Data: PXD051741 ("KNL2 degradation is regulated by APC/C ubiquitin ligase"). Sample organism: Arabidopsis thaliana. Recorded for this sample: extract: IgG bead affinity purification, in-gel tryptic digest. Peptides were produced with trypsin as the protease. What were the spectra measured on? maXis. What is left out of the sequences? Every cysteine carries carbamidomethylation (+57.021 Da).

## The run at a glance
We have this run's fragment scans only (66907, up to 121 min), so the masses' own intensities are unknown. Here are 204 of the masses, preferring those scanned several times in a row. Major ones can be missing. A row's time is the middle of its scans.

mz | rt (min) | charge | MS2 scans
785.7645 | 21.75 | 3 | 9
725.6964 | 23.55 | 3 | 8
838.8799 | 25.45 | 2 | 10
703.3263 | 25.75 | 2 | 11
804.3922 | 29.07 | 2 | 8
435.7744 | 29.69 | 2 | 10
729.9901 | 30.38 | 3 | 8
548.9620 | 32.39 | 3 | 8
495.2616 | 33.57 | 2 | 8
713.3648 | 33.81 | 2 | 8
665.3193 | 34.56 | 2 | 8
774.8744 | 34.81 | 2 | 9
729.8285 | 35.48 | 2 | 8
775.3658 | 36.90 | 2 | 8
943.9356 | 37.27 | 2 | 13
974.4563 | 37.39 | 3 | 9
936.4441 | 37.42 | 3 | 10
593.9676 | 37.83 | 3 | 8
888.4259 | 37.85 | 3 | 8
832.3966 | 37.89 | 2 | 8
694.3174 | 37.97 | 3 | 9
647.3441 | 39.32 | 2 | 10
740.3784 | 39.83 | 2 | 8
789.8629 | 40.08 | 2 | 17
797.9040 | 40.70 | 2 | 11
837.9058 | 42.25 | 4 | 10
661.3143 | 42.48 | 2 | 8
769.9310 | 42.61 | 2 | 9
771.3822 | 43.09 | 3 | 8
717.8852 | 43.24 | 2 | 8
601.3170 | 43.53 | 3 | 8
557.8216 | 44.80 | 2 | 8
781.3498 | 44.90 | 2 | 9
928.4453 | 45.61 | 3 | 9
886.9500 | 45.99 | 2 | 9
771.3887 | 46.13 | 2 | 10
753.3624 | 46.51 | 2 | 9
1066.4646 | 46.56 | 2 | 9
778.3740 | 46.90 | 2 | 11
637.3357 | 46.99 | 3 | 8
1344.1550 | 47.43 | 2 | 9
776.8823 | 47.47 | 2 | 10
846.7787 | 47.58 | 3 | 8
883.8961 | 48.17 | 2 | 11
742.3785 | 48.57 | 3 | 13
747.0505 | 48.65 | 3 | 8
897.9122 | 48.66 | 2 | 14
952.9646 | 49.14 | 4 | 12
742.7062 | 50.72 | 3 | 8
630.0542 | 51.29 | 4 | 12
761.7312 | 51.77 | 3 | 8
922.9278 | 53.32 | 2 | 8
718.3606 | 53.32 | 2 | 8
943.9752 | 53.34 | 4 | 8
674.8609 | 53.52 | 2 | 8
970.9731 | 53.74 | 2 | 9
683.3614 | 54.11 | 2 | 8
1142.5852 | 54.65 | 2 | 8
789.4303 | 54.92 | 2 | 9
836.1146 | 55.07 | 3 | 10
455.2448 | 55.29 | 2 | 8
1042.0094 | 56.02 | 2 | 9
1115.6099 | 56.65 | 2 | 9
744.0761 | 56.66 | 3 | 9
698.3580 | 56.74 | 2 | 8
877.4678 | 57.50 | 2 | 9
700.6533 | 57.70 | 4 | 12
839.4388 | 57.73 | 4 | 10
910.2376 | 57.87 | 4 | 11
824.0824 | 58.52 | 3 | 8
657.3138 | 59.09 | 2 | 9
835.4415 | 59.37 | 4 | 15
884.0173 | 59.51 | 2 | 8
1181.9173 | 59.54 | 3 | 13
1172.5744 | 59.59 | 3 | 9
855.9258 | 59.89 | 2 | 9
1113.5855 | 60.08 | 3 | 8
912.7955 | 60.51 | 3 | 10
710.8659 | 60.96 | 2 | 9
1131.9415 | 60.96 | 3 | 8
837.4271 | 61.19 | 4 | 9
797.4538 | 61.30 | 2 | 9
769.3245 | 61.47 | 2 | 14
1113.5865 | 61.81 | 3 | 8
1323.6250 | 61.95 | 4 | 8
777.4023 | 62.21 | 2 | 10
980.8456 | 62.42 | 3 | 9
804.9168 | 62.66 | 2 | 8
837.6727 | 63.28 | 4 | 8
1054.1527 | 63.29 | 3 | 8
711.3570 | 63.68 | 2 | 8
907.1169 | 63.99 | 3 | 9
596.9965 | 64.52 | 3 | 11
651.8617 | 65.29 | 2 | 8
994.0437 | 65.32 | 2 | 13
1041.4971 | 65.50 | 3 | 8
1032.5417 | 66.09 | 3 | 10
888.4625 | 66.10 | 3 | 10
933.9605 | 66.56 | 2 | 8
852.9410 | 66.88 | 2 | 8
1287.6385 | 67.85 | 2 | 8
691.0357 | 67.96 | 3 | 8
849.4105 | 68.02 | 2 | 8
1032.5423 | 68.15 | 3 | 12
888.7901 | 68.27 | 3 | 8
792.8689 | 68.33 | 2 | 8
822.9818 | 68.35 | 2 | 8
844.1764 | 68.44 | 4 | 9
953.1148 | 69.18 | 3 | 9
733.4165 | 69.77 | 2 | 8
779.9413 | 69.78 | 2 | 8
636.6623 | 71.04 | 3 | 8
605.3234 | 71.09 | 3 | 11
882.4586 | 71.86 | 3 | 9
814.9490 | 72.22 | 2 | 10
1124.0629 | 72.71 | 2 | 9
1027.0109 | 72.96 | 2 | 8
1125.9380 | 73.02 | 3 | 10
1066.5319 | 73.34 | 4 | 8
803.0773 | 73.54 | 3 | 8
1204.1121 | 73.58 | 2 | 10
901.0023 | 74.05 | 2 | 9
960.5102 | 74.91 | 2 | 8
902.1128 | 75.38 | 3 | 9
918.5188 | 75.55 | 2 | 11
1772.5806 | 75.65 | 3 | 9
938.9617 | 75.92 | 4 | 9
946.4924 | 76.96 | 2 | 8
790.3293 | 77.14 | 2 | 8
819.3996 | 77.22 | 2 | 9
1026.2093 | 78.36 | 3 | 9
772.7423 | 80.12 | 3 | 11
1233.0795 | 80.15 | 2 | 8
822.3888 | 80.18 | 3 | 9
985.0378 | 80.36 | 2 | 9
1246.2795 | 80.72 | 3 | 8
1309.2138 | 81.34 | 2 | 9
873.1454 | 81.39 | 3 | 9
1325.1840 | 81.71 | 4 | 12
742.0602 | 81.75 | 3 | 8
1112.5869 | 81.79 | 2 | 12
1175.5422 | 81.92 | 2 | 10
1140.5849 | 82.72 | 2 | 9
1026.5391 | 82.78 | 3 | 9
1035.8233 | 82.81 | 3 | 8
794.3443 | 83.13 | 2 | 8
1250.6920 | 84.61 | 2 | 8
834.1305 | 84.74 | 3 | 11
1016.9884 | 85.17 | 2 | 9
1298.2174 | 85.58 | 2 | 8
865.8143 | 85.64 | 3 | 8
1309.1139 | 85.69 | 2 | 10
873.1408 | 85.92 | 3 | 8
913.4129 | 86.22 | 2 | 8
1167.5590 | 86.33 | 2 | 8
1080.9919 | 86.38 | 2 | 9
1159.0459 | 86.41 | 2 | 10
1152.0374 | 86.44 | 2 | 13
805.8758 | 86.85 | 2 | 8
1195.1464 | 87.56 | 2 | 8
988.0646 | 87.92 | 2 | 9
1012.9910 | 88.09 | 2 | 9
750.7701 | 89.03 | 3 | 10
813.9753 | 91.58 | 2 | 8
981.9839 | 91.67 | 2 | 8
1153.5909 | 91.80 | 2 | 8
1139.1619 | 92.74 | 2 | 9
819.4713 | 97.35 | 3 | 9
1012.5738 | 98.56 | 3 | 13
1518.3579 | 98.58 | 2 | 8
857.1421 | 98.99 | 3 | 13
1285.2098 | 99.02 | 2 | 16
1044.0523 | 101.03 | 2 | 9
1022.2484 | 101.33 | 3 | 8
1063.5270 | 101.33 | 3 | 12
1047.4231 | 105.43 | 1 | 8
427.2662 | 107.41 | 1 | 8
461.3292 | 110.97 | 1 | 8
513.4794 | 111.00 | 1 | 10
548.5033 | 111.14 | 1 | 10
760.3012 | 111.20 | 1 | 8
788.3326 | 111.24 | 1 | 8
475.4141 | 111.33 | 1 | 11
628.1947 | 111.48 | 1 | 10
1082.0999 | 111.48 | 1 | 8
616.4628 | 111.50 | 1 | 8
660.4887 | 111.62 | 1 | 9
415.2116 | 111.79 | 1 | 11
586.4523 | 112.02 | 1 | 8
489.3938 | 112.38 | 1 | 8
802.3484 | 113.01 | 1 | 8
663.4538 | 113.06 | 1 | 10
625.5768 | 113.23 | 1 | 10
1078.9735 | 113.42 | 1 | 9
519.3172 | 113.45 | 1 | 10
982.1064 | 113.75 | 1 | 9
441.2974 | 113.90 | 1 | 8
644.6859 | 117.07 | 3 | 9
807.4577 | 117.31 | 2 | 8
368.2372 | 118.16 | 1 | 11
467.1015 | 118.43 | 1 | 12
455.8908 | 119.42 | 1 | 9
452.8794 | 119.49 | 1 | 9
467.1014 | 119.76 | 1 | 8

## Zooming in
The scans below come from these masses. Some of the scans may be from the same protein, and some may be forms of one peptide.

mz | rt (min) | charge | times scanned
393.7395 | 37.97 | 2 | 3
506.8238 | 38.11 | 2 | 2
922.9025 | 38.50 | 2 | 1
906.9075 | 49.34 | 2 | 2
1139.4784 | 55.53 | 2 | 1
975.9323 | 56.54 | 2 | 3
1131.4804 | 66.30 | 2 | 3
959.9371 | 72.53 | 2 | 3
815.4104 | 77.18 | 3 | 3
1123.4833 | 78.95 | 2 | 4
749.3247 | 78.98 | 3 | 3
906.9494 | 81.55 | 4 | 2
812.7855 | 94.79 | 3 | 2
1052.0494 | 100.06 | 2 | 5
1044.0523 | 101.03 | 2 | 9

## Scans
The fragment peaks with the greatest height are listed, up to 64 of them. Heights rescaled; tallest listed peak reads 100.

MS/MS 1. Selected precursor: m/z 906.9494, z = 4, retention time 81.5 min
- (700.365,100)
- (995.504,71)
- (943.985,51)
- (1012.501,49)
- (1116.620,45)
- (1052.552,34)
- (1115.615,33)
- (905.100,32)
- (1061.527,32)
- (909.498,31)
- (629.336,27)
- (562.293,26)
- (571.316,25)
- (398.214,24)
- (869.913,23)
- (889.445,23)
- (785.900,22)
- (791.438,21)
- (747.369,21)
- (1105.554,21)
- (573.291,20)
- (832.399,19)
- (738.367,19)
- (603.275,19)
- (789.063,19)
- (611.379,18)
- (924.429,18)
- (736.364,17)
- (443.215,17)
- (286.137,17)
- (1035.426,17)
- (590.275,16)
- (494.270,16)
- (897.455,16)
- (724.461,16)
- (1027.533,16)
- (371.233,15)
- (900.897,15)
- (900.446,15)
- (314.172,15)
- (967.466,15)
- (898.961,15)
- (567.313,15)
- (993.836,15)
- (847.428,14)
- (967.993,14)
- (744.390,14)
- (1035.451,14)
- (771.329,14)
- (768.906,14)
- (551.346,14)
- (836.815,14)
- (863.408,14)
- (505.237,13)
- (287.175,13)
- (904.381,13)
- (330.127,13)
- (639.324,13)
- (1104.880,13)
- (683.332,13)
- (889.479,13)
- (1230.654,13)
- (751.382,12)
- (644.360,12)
Fragment assignments: 700.37 y17+++ | 943.99 y15++ | 1012.50 y25+++ | 1061.53 y26+++ | 869.91 b15++ | 443.22 b4+ | 590.28 b5+ | 314.17 b3+ | 567.31 internal PQVLE | 330.13 internal AEE | 751.38 y5+
Peptide call: LAEEFGPEWAMQHIVPQVLEMINNPHYLYR, weak
Protein: Serine/threonine-protein phosphatase 2A 65 kDa regulatory subunit A gamma isoform (PP2AA3, Q38951), if the peptide is right

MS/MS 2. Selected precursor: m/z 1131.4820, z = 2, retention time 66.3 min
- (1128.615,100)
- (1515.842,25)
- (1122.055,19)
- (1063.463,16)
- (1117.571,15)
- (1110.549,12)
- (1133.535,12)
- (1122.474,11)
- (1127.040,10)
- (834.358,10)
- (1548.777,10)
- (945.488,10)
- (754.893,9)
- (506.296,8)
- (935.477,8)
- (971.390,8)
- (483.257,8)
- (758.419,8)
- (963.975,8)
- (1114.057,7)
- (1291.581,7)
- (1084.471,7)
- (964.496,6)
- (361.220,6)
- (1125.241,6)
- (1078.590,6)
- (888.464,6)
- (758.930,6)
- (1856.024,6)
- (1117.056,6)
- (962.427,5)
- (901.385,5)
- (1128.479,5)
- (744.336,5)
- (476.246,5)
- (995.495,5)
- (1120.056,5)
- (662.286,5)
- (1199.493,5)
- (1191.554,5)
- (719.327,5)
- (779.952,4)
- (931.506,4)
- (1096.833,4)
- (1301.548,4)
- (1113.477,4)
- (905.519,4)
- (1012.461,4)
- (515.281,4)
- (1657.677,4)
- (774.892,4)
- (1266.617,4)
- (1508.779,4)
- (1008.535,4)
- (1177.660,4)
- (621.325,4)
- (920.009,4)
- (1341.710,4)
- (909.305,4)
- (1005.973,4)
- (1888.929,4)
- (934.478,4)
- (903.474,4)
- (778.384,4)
Fragment assignments: 1063.46 y9+ | 1122.47 parent-H2O++ | 834.36 y7+ | 971.39 b8+ | 1291.58 y11+ | 361.22 y3+ | 962.43 y8+ | 901.39 y15++ | 476.25 y4+ | 1199.49 b10+ | 719.33 y6+
Peptide call: TDIMSM(ox)FEDLTQDDQDSVR, moderate or TDIM(ox)SMFEDLTQDDQDSVR, very weak
Protein: Serine/threonine-protein phosphatase 2A 65 kDa regulatory subunit A gamma isoform (PP2AA3, Q38951)

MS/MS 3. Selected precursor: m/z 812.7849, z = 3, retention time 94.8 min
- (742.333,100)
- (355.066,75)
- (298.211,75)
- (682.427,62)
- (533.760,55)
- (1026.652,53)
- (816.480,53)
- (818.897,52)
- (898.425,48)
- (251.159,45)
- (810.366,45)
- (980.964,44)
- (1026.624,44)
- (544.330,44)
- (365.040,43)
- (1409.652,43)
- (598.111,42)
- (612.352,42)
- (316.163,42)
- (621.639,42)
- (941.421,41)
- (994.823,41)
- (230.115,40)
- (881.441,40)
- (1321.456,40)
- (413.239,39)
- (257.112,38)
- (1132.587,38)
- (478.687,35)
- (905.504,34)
Fragment assignments: 742.33 y6+ | 298.21 b3+ | 816.48 b7+ | 898.43 y8+ | 1026.62 b9+
Peptide call: LAIIEYIPLLASQLGVGFFDEK, weak
Protein: Serine/threonine-protein phosphatase 2A 65 kDa regulatory subunit A gamma isoform (PP2AA3, Q38951), if the peptide is right

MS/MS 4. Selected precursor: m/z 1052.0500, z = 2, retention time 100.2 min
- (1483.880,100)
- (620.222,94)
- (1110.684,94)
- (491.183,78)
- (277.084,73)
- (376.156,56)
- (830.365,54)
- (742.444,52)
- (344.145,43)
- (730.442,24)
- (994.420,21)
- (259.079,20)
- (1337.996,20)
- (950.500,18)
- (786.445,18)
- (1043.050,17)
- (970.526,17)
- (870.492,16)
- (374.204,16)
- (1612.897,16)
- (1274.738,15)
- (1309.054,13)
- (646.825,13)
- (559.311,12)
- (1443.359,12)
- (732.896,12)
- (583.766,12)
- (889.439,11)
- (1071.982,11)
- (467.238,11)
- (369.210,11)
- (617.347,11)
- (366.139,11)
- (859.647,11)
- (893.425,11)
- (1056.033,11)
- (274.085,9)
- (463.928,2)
Fragment assignments: 1483.88 y13+ | 620.22 b5+ | 1110.68 y10+ | 491.18 b4+ | 277.08 b2+ | 376.16 b3+ | 830.37 b7+ | 742.44 y13++ | 344.15 internal VDE | 730.44 y6+ | 259.08 b2-H2O+ | 1043.05 parent-H2O++ | 1612.90 y14+ | 617.35 y5+
Peptide call: (ac)-SM(ox)VDEPLYPIAVLIDELK, strong
Protein: Serine/threonine-protein phosphatase 2A 65 kDa regulatory subunit A gamma isoform (PP2AA3, Q38951)

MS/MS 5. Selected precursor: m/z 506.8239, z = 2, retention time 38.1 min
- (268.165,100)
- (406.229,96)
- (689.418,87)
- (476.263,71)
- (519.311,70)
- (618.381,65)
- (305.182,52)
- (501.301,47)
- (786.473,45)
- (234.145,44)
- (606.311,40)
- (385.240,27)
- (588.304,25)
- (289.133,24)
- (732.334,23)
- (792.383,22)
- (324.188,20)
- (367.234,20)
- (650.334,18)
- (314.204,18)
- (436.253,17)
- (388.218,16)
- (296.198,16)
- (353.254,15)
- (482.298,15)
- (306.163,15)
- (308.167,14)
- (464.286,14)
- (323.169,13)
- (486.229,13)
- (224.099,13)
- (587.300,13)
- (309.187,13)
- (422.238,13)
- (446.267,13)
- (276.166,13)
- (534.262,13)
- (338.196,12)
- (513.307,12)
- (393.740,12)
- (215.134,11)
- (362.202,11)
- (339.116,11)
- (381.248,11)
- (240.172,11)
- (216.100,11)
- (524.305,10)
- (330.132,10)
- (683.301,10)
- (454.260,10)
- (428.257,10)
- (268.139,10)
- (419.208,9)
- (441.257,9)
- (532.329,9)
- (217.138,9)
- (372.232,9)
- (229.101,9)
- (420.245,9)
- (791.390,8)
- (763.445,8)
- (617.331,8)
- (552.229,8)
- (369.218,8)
Fragment assignments: 268.17 internal PAV | 406.23 y4+ | 689.42 y7+ | 519.31 y5+ | 618.38 y6+ | 305.18 y3+ | 501.30 y5-H2O+ | 786.47 y8+ | 234.15 y2+ | 388.22 y4-H2O+ | 482.30 internal PAVIT | 393.74 y8++ | 381.25 internal LPAV
Peptide call: LLPAVITASK, very strong
Protein: Serine/threonine-protein phosphatase 2A 65 kDa regulatory subunit A gamma isoform (PP2AA3, Q38951)

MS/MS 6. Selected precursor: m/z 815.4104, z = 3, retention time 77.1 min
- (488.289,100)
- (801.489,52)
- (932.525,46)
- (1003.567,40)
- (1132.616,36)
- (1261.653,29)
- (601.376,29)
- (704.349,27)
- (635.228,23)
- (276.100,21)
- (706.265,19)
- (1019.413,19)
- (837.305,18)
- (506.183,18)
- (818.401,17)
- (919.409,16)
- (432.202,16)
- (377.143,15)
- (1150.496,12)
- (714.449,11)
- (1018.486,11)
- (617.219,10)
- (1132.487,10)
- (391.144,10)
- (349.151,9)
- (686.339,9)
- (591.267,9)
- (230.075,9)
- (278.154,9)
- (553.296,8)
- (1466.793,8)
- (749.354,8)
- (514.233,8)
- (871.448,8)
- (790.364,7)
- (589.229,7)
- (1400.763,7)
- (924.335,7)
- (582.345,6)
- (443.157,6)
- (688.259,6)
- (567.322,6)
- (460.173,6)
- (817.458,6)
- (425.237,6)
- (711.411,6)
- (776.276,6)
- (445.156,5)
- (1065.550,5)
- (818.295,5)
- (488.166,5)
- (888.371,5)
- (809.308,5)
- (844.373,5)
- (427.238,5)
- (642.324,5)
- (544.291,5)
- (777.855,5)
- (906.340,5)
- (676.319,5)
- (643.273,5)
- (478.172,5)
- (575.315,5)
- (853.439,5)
Fragment assignments: 704.35 b6+ | 276.10 y2+ | 919.41 y7+ | 432.20 y3+ | 1018.49 y8+ | 391.14 b3+ | 686.34 b6-H2O+ | 591.27 b5+ | 790.36 y6+ | 460.17 b4-H2O+ | 676.32 y5+ | 478.17 b4+
Peptide call: MMQSLIPIVDQAVVENMIRPC, very strong
Protein: Serine/threonine-protein phosphatase 2A 65 kDa regulatory subunit A gamma isoform (PP2AA3, Q38951)

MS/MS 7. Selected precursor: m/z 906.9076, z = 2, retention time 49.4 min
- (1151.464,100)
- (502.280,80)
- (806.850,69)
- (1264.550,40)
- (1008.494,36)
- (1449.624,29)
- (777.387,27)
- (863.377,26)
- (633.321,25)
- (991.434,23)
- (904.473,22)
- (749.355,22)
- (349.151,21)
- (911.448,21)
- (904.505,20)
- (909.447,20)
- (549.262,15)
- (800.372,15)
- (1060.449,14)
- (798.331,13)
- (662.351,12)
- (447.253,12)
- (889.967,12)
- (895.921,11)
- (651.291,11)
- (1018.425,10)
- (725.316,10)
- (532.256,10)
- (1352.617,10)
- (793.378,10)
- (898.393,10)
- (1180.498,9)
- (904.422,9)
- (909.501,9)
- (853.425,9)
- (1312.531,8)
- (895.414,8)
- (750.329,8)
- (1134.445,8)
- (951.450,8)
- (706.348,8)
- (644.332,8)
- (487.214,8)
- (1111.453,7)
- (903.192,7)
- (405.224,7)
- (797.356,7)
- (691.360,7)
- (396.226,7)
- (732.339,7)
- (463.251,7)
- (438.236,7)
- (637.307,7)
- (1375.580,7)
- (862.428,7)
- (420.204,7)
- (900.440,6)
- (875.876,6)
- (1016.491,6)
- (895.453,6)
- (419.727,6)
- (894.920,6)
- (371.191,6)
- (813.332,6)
Fragment assignments: 1151.46 y9+ | 502.28 y4+ | 806.85 y13++ | 1264.55 y10+ | 1449.62 y12+ | 863.38 y7+ | 633.32 y5+ | 991.43 y8+ | 349.15 internal YGQ | 549.26 b5+ | 798.33 y13-NH3++ | 662.35 b6+ | 725.32 y12++ | 898.39 parent-NH3++ | 1180.50 b10+ | 1134.45 y9-NH3+ | 644.33 b6-H2O+ | 487.21 y8-H2O++ | 405.22 y3+ | 1375.58 y11-NH3+
Peptide call: SIYGQLCQDDMPMVR, very strong
Protein: Serine/threonine-protein phosphatase 2A 65 kDa regulatory subunit A gamma isoform (PP2AA3, Q38951)

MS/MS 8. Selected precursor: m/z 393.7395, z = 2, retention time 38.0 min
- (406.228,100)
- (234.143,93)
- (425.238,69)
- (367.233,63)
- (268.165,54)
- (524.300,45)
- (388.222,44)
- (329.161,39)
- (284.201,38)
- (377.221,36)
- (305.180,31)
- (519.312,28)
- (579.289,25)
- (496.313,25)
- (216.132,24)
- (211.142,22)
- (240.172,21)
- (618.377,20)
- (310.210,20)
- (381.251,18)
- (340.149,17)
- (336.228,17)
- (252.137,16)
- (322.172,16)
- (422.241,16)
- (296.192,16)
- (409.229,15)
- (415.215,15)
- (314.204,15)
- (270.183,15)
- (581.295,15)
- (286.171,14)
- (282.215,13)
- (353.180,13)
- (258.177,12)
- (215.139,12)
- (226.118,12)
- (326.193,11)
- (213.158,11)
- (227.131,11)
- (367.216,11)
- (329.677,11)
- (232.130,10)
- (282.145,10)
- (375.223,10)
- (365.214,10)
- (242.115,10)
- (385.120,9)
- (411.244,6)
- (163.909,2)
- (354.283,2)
Relative to scan 5, the neutral mass is about 226.17 Da lighter. The peaks in common include that scan's y2+, y3+, y4+, y5+ and y6+.
Fragment assignments: 406.23 y4+ | 234.14 y2+ | 268.17 b3+ | 388.22 y4-H2O+ | 305.18 y3+ | 519.31 y5+ | 216.13 y2-H2O+ | 240.17 a3+ | 618.38 y6+ | 381.25 b4+ | 314.20 internal VIT
Peptide call: PAVITASK, very strong
Protein: Serine/threonine-protein phosphatase 2A 65 kDa regulatory subunit A gamma isoform (PP2AA3, Q38951)

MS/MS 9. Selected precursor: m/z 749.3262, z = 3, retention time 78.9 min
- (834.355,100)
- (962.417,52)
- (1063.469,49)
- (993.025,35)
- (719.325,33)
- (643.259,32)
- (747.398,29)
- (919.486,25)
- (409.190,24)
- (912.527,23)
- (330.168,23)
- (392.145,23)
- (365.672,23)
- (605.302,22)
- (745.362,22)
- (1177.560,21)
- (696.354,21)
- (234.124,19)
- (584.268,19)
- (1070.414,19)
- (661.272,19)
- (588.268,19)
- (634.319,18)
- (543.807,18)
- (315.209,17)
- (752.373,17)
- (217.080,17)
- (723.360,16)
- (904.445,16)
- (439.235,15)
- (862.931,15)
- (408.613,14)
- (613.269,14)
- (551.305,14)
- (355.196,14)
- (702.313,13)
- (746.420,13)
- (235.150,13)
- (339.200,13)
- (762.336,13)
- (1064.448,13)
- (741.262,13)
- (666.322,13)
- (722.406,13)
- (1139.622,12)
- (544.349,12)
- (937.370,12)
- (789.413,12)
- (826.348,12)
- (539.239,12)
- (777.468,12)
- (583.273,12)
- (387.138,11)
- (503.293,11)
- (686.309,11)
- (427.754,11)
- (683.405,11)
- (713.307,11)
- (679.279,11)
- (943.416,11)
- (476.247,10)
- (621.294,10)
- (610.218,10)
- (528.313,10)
Fragment assignments: 834.36 y7+ | 962.42 y8+ | 1063.47 y9+ | 719.33 y6+ | 330.17 b3+ | 392.15 internal FED | 1070.41 b9+ | 661.27 b6-H2O+ | 217.08 b2+ | 702.31 y6-NH3+ | 1064.45 y18-NH3++ | 937.37 b8-H2O+ | 826.35 b7+ | 679.28 b6+ | 476.25 y4+
Peptide call: TDIMSMFEDLTQDDQDSVR, very strong
Protein: Serine/threonine-protein phosphatase 2A 65 kDa regulatory subunit A gamma isoform (PP2AA3, Q38951)

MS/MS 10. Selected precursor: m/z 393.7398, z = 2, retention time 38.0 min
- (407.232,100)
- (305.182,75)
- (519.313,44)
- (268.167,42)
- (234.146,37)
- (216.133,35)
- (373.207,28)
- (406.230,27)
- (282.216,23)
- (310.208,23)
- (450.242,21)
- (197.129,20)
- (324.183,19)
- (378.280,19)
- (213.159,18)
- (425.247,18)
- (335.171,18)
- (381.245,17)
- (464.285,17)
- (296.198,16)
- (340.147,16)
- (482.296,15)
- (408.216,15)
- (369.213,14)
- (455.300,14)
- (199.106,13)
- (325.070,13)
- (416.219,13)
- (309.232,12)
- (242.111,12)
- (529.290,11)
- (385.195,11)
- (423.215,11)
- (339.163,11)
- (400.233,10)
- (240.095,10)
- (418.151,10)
Same precursor as scan 8 and at about the same time. Recurring here: that scan's b3+, b4+, y2+, y3+, y4+ and y5+.
Fragment assignments: 305.18 y3+ | 519.31 y5+ | 268.17 b3+ | 234.15 y2+ | 216.13 y2-H2O+ | 373.21 internal ITAS | 406.23 y4+ | 381.25 b4+ | 464.29 b5-H2O+ | 482.30 b5+
Peptide call: PAVITASK, strong
Protein: Serine/threonine-protein phosphatase 2A 65 kDa regulatory subunit A gamma isoform (PP2AA3, Q38951)

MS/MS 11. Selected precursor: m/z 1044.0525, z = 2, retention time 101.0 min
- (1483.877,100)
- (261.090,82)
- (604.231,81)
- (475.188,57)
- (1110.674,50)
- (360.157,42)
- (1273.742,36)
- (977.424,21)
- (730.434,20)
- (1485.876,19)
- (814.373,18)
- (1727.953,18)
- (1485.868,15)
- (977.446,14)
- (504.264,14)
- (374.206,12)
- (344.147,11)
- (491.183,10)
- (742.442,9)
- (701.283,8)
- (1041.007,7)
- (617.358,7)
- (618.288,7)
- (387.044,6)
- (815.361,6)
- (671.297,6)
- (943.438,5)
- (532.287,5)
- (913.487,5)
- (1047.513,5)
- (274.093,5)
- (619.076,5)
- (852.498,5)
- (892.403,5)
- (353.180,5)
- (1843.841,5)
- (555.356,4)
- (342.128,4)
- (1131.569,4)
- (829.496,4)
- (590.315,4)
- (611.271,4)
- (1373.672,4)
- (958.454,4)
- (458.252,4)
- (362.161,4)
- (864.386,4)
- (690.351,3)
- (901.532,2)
Compared with scan 4, the neutral mass is about 15.99 Da lighter. The peaks in common include scan 4's y5+, y6+, y10+, y13+ and y13++. Moved by the same mass: that scan's b2+ to 261.09, b3+ to 360.16, b4+ to 475.19, b5+ to 604.23, b7+ to 814.37.
Fragment assignments: 1483.88 y13+ | 261.09 b2+ | 604.23 b5+ | 475.19 b4+ | 1110.67 y10+ | 360.16 b3+ | 1273.74 y11+ | 977.42 b8+ | 730.43 y6+ | 814.37 b7+ | 1727.95 y15+ | 504.26 y4+ | 374.21 internal PLY | 344.15 internal VDE | 491.18 internal M(ox)VDE | 742.44 y13++ | 701.28 b6+ | 617.36 y5+ | 342.13 internal DEP | 829.50 y7+
Peptide call: (+26)-SM(ox)VDEPLYPIAVLIDELK, strong
Protein: Serine/threonine-protein phosphatase 2A 65 kDa regulatory subunit A gamma isoform (PP2AA3, Q38951)

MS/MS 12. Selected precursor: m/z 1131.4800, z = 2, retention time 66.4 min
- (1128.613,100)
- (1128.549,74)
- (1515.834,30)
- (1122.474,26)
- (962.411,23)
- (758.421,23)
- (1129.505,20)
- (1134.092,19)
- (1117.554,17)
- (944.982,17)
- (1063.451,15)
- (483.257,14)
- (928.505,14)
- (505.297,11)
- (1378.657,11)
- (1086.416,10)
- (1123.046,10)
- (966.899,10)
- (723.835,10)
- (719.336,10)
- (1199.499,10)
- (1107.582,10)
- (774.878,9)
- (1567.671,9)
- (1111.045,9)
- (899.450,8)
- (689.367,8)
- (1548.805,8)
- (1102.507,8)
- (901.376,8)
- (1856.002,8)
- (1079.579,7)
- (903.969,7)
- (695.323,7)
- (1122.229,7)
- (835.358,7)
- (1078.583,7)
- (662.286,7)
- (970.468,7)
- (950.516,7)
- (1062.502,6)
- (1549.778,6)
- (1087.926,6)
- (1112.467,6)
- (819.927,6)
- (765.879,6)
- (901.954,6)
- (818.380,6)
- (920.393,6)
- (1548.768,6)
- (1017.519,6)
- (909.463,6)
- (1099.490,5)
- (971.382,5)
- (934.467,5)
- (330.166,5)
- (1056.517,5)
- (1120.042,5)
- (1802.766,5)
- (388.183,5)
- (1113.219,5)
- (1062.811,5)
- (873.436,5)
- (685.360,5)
Relative to scan 9, the neutral mass is about 15.99 Da heavier. Recurring here: that scan's b3+, y6+, y8+ and y9+. Moved by the same mass: that scan's b9+ to 1086.42.
Fragment assignments: 1122.47 parent-H2O++ | 962.41 y8+ | 1063.45 y9+ | 1086.42 b9+ | 966.90 y16++ | 719.34 y6+ | 1199.50 b10+ | 1567.67 y13+ | 901.38 y15++ | 971.38 b8+ | 330.17 b3+
Peptide call: TDIMSM(ox)FEDLTQDDQDSVR, moderate or TDIM(ox)SMFEDLTQDDQDSVR, very weak
Protein: Serine/threonine-protein phosphatase 2A 65 kDa regulatory subunit A gamma isoform (PP2AA3, Q38951)

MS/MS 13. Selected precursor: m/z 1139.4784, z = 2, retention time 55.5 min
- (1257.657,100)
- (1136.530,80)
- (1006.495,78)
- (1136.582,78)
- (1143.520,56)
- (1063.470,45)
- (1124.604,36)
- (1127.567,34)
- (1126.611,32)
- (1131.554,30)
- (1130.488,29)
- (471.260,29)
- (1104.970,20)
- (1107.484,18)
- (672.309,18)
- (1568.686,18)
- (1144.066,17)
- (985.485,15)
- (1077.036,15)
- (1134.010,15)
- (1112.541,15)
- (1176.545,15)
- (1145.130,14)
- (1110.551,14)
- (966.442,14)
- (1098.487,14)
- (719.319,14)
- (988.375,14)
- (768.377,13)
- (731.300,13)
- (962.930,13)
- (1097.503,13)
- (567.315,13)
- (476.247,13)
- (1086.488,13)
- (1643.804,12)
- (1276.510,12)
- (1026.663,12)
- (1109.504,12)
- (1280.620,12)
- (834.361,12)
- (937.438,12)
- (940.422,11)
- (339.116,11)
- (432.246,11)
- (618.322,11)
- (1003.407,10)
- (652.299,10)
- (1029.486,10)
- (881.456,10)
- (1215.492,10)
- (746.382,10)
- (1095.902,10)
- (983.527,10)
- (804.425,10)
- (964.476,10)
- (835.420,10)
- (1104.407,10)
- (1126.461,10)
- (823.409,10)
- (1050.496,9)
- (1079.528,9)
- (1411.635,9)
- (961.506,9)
Against scan 9, the neutral mass is about 31.99 Da heavier. The peaks in common include scan 9's y4+, y7+ and y9+.
Fragment assignments: 1063.47 y9+ | 1130.49 parent-H2O++ | 1107.48 parent-CH4SO++ | 1176.55 y10+ | 476.25 y4+ | 834.36 y7+ | 1215.49 b10+
Peptide call: TDIM(ox)SM(ox)FEDLTQDDQDSVR, strong
Protein: Serine/threonine-protein phosphatase 2A 65 kDa regulatory subunit A gamma isoform (PP2AA3, Q38951)

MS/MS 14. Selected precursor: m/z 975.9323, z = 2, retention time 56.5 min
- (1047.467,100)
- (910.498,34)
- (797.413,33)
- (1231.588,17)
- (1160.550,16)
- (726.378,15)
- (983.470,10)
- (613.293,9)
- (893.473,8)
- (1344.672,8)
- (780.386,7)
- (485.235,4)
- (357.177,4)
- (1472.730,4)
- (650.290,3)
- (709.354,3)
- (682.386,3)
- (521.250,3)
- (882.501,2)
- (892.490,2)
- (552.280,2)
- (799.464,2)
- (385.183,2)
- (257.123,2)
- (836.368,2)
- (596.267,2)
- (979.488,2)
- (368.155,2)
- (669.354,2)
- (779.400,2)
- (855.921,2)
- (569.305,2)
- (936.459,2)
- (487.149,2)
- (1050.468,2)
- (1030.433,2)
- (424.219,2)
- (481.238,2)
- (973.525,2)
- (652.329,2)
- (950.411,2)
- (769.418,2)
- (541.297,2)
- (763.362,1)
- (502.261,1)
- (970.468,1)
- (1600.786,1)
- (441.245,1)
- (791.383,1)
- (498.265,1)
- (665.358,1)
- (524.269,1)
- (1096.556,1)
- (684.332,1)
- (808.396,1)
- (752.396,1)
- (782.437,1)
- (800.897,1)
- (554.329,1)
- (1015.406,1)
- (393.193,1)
Fragment assignments: 936.46 b8+ | 487.15 y4+ | 791.38 b7-NH3+ | 808.40 b7+ | 1015.41 y9+
Peptide call: YFANQALQSIDNVM(ox)M(ox)SS, weak
Protein: Serine/threonine-protein phosphatase 2A 65 kDa regulatory subunit A gamma isoform (PP2AA3, Q38951), if the peptide is right

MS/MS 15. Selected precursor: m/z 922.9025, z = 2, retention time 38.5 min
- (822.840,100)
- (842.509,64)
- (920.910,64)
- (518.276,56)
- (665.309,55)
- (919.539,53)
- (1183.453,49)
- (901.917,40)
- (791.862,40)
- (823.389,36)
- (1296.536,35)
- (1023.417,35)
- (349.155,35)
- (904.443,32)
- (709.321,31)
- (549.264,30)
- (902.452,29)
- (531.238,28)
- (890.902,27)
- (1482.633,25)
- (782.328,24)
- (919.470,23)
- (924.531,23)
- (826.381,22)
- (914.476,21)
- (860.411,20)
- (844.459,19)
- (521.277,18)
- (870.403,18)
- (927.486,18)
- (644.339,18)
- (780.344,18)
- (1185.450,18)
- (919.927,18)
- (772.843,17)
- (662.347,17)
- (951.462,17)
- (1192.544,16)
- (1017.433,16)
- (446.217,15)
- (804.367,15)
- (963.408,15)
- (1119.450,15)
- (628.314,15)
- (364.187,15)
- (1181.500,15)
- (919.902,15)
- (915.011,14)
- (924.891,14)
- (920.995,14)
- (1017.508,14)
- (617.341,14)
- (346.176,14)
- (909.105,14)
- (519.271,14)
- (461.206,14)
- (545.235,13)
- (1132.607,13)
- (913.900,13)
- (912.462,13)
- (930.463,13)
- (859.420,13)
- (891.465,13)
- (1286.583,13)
Relative to scan 7, the neutral mass is about 31.99 Da heavier. Shared peaks include that scan's b5+ and b6+. Moved by the same mass, divided by the ion's charge: scan 7's y5+ to 665.31, y8+ to 1023.42, y9+ to 1183.45, y10+ to 1296.54, y13++ to 822.84.
Fragment assignments: 822.84 y13++ | 518.28 y4+ | 665.31 y5+ | 1183.45 y9+ | 1296.54 y10+ | 1023.42 y8+ | 549.26 b5+ | 890.90 parent-CH4SO++ | 644.34 b6-H2O+ | 780.34 y6+ | 662.35 b6+ | 804.37 b7-H2O+ | 1119.45 y9-CH4SO+ | 364.19 b3+ | 346.18 b3-H2O+ | 913.90 parent-H2O++
Peptide call: SIYGQLCQDDM(ox)PM(ox)VR, very strong
Protein: Serine/threonine-protein phosphatase 2A 65 kDa regulatory subunit A gamma isoform (PP2AA3, Q38951)

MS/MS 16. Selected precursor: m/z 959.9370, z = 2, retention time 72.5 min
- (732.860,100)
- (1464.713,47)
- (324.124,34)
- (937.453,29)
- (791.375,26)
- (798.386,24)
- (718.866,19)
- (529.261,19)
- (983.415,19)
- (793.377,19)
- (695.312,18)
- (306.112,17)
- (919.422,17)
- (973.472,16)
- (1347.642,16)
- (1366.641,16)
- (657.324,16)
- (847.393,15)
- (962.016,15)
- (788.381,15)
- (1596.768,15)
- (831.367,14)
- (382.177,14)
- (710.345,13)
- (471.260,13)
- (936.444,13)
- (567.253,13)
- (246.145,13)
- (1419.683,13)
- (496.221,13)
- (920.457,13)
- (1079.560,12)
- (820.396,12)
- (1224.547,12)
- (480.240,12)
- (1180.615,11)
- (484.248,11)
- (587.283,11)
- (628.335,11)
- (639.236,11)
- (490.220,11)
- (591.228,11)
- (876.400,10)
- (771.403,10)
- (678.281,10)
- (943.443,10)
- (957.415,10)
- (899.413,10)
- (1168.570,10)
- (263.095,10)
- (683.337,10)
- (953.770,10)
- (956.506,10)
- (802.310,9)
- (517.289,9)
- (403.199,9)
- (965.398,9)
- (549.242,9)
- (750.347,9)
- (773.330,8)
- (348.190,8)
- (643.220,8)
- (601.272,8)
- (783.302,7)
Fragment assignments: 1464.71 b13+ | 324.12 y3+ | 791.38 b7-NH3+ | 983.42 y9+ | 695.31 b6+ | 306.11 y3-H2O+ | 919.42 b8-NH3+ | 1347.64 b12-H2O+ | 382.18 b3+ | 936.44 b8+ | 496.22 b4+ | 1224.55 y11+ | 678.28 b6-NH3+ | 965.40 y9-H2O+ | 783.30 y7+
Peptide call: YFANQALQSIDNVMMSS, strong
Protein: Serine/threonine-protein phosphatase 2A 65 kDa regulatory subunit A gamma isoform (PP2AA3, Q38951)

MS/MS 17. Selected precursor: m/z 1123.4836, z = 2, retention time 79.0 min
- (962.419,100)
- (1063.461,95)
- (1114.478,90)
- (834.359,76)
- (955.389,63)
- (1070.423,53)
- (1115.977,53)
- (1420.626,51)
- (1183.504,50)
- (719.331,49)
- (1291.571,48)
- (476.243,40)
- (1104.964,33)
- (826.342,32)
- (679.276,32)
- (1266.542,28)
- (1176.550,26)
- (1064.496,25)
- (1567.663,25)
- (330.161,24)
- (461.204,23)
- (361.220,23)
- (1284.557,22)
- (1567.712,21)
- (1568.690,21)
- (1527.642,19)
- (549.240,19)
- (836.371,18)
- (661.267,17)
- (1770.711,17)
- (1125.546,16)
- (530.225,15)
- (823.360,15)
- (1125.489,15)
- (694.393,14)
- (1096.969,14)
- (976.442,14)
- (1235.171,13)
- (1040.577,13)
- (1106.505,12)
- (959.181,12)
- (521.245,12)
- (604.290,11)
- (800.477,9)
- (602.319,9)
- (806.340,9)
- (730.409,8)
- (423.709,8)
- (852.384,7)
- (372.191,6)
Same neutral mass as scan 9, in a different charge state and at about the same time. Recurring here: that scan's b6+, b7+, b9+, y4+, y6+, y7+, y8+ and y9+.
Fragment assignments: 962.42 y8+ | 1063.46 y9+ | 1114.48 parent-H2O++ | 834.36 y7+ | 955.39 b8+ | 1070.42 b9+ | 1420.63 y12+ | 1183.50 b10+ | 719.33 y6+ | 1291.57 y11+ | 476.24 y4+ | 826.34 b7+ | 679.28 b6+ | 1266.54 b11-H2O+ | 1176.55 y10+ | 1567.66 y13+ | 330.16 b3+ | 461.20 b4+ | 361.22 y3+ | 1284.56 b11+ | 1527.64 b13+ | 661.27 b6-H2O+ | 1770.71 b15+ | 530.23 b5-H2O+
Peptide call: TDIMSMFEDLTQDDQDSVR, very strong
Protein: Serine/threonine-protein phosphatase 2A 65 kDa regulatory subunit A gamma isoform (PP2AA3, Q38951)

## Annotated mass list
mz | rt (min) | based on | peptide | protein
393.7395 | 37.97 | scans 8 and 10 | PAVITASK | PP2AA3
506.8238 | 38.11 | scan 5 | LLPAVITASK | PP2AA3
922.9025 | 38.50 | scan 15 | SIYGQLCQDDM(ox)PM(ox)VR | PP2AA3
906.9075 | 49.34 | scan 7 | SIYGQLCQDDMPMVR | PP2AA3
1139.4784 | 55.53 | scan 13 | TDIM(ox)SM(ox)FEDLTQDDQDSVR | PP2AA3
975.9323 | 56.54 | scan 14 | YFANQALQSIDNVM(ox)M(ox)SS (uncertain) | PP2AA3, if the peptide is right
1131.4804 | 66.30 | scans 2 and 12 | TDIMSM(ox)FEDLTQDDQDSVR (site uncertain) | PP2AA3
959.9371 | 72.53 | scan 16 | YFANQALQSIDNVMMSS | PP2AA3
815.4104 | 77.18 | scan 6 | MMQSLIPIVDQAVVENMIRPC | PP2AA3
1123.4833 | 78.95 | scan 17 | TDIMSMFEDLTQDDQDSVR | PP2AA3
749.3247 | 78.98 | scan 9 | TDIMSMFEDLTQDDQDSVR | PP2AA3
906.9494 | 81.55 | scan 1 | LAEEFGPEWAMQHIVPQVLEMINNPHYLYR (uncertain) | PP2AA3, if the peptide is right
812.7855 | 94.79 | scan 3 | LAIIEYIPLLASQLGVGFFDEK (uncertain) | PP2AA3, if the peptide is right
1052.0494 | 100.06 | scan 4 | (ac)-SM(ox)VDEPLYPIAVLIDELK | PP2AA3
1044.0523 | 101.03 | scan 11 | (+26)-SM(ox)VDEPLYPIAVLIDELK | PP2AA3

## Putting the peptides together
- Scans 2, 4, 5, 6, 7, 8, 9, 10, 11, 12, 13, 15, 16 and 17: 7 peptides of Serine/threonine-protein phosphatase 2A 65 kDa regulatory subunit A gamma isoform (PP2AA3, Q38951). These scans cover residues 2-19, 166-180, 201-219, 515-524, 537-557 and 571-587 of its 587 residues. Scans 1, 3 and 14 may belong here too.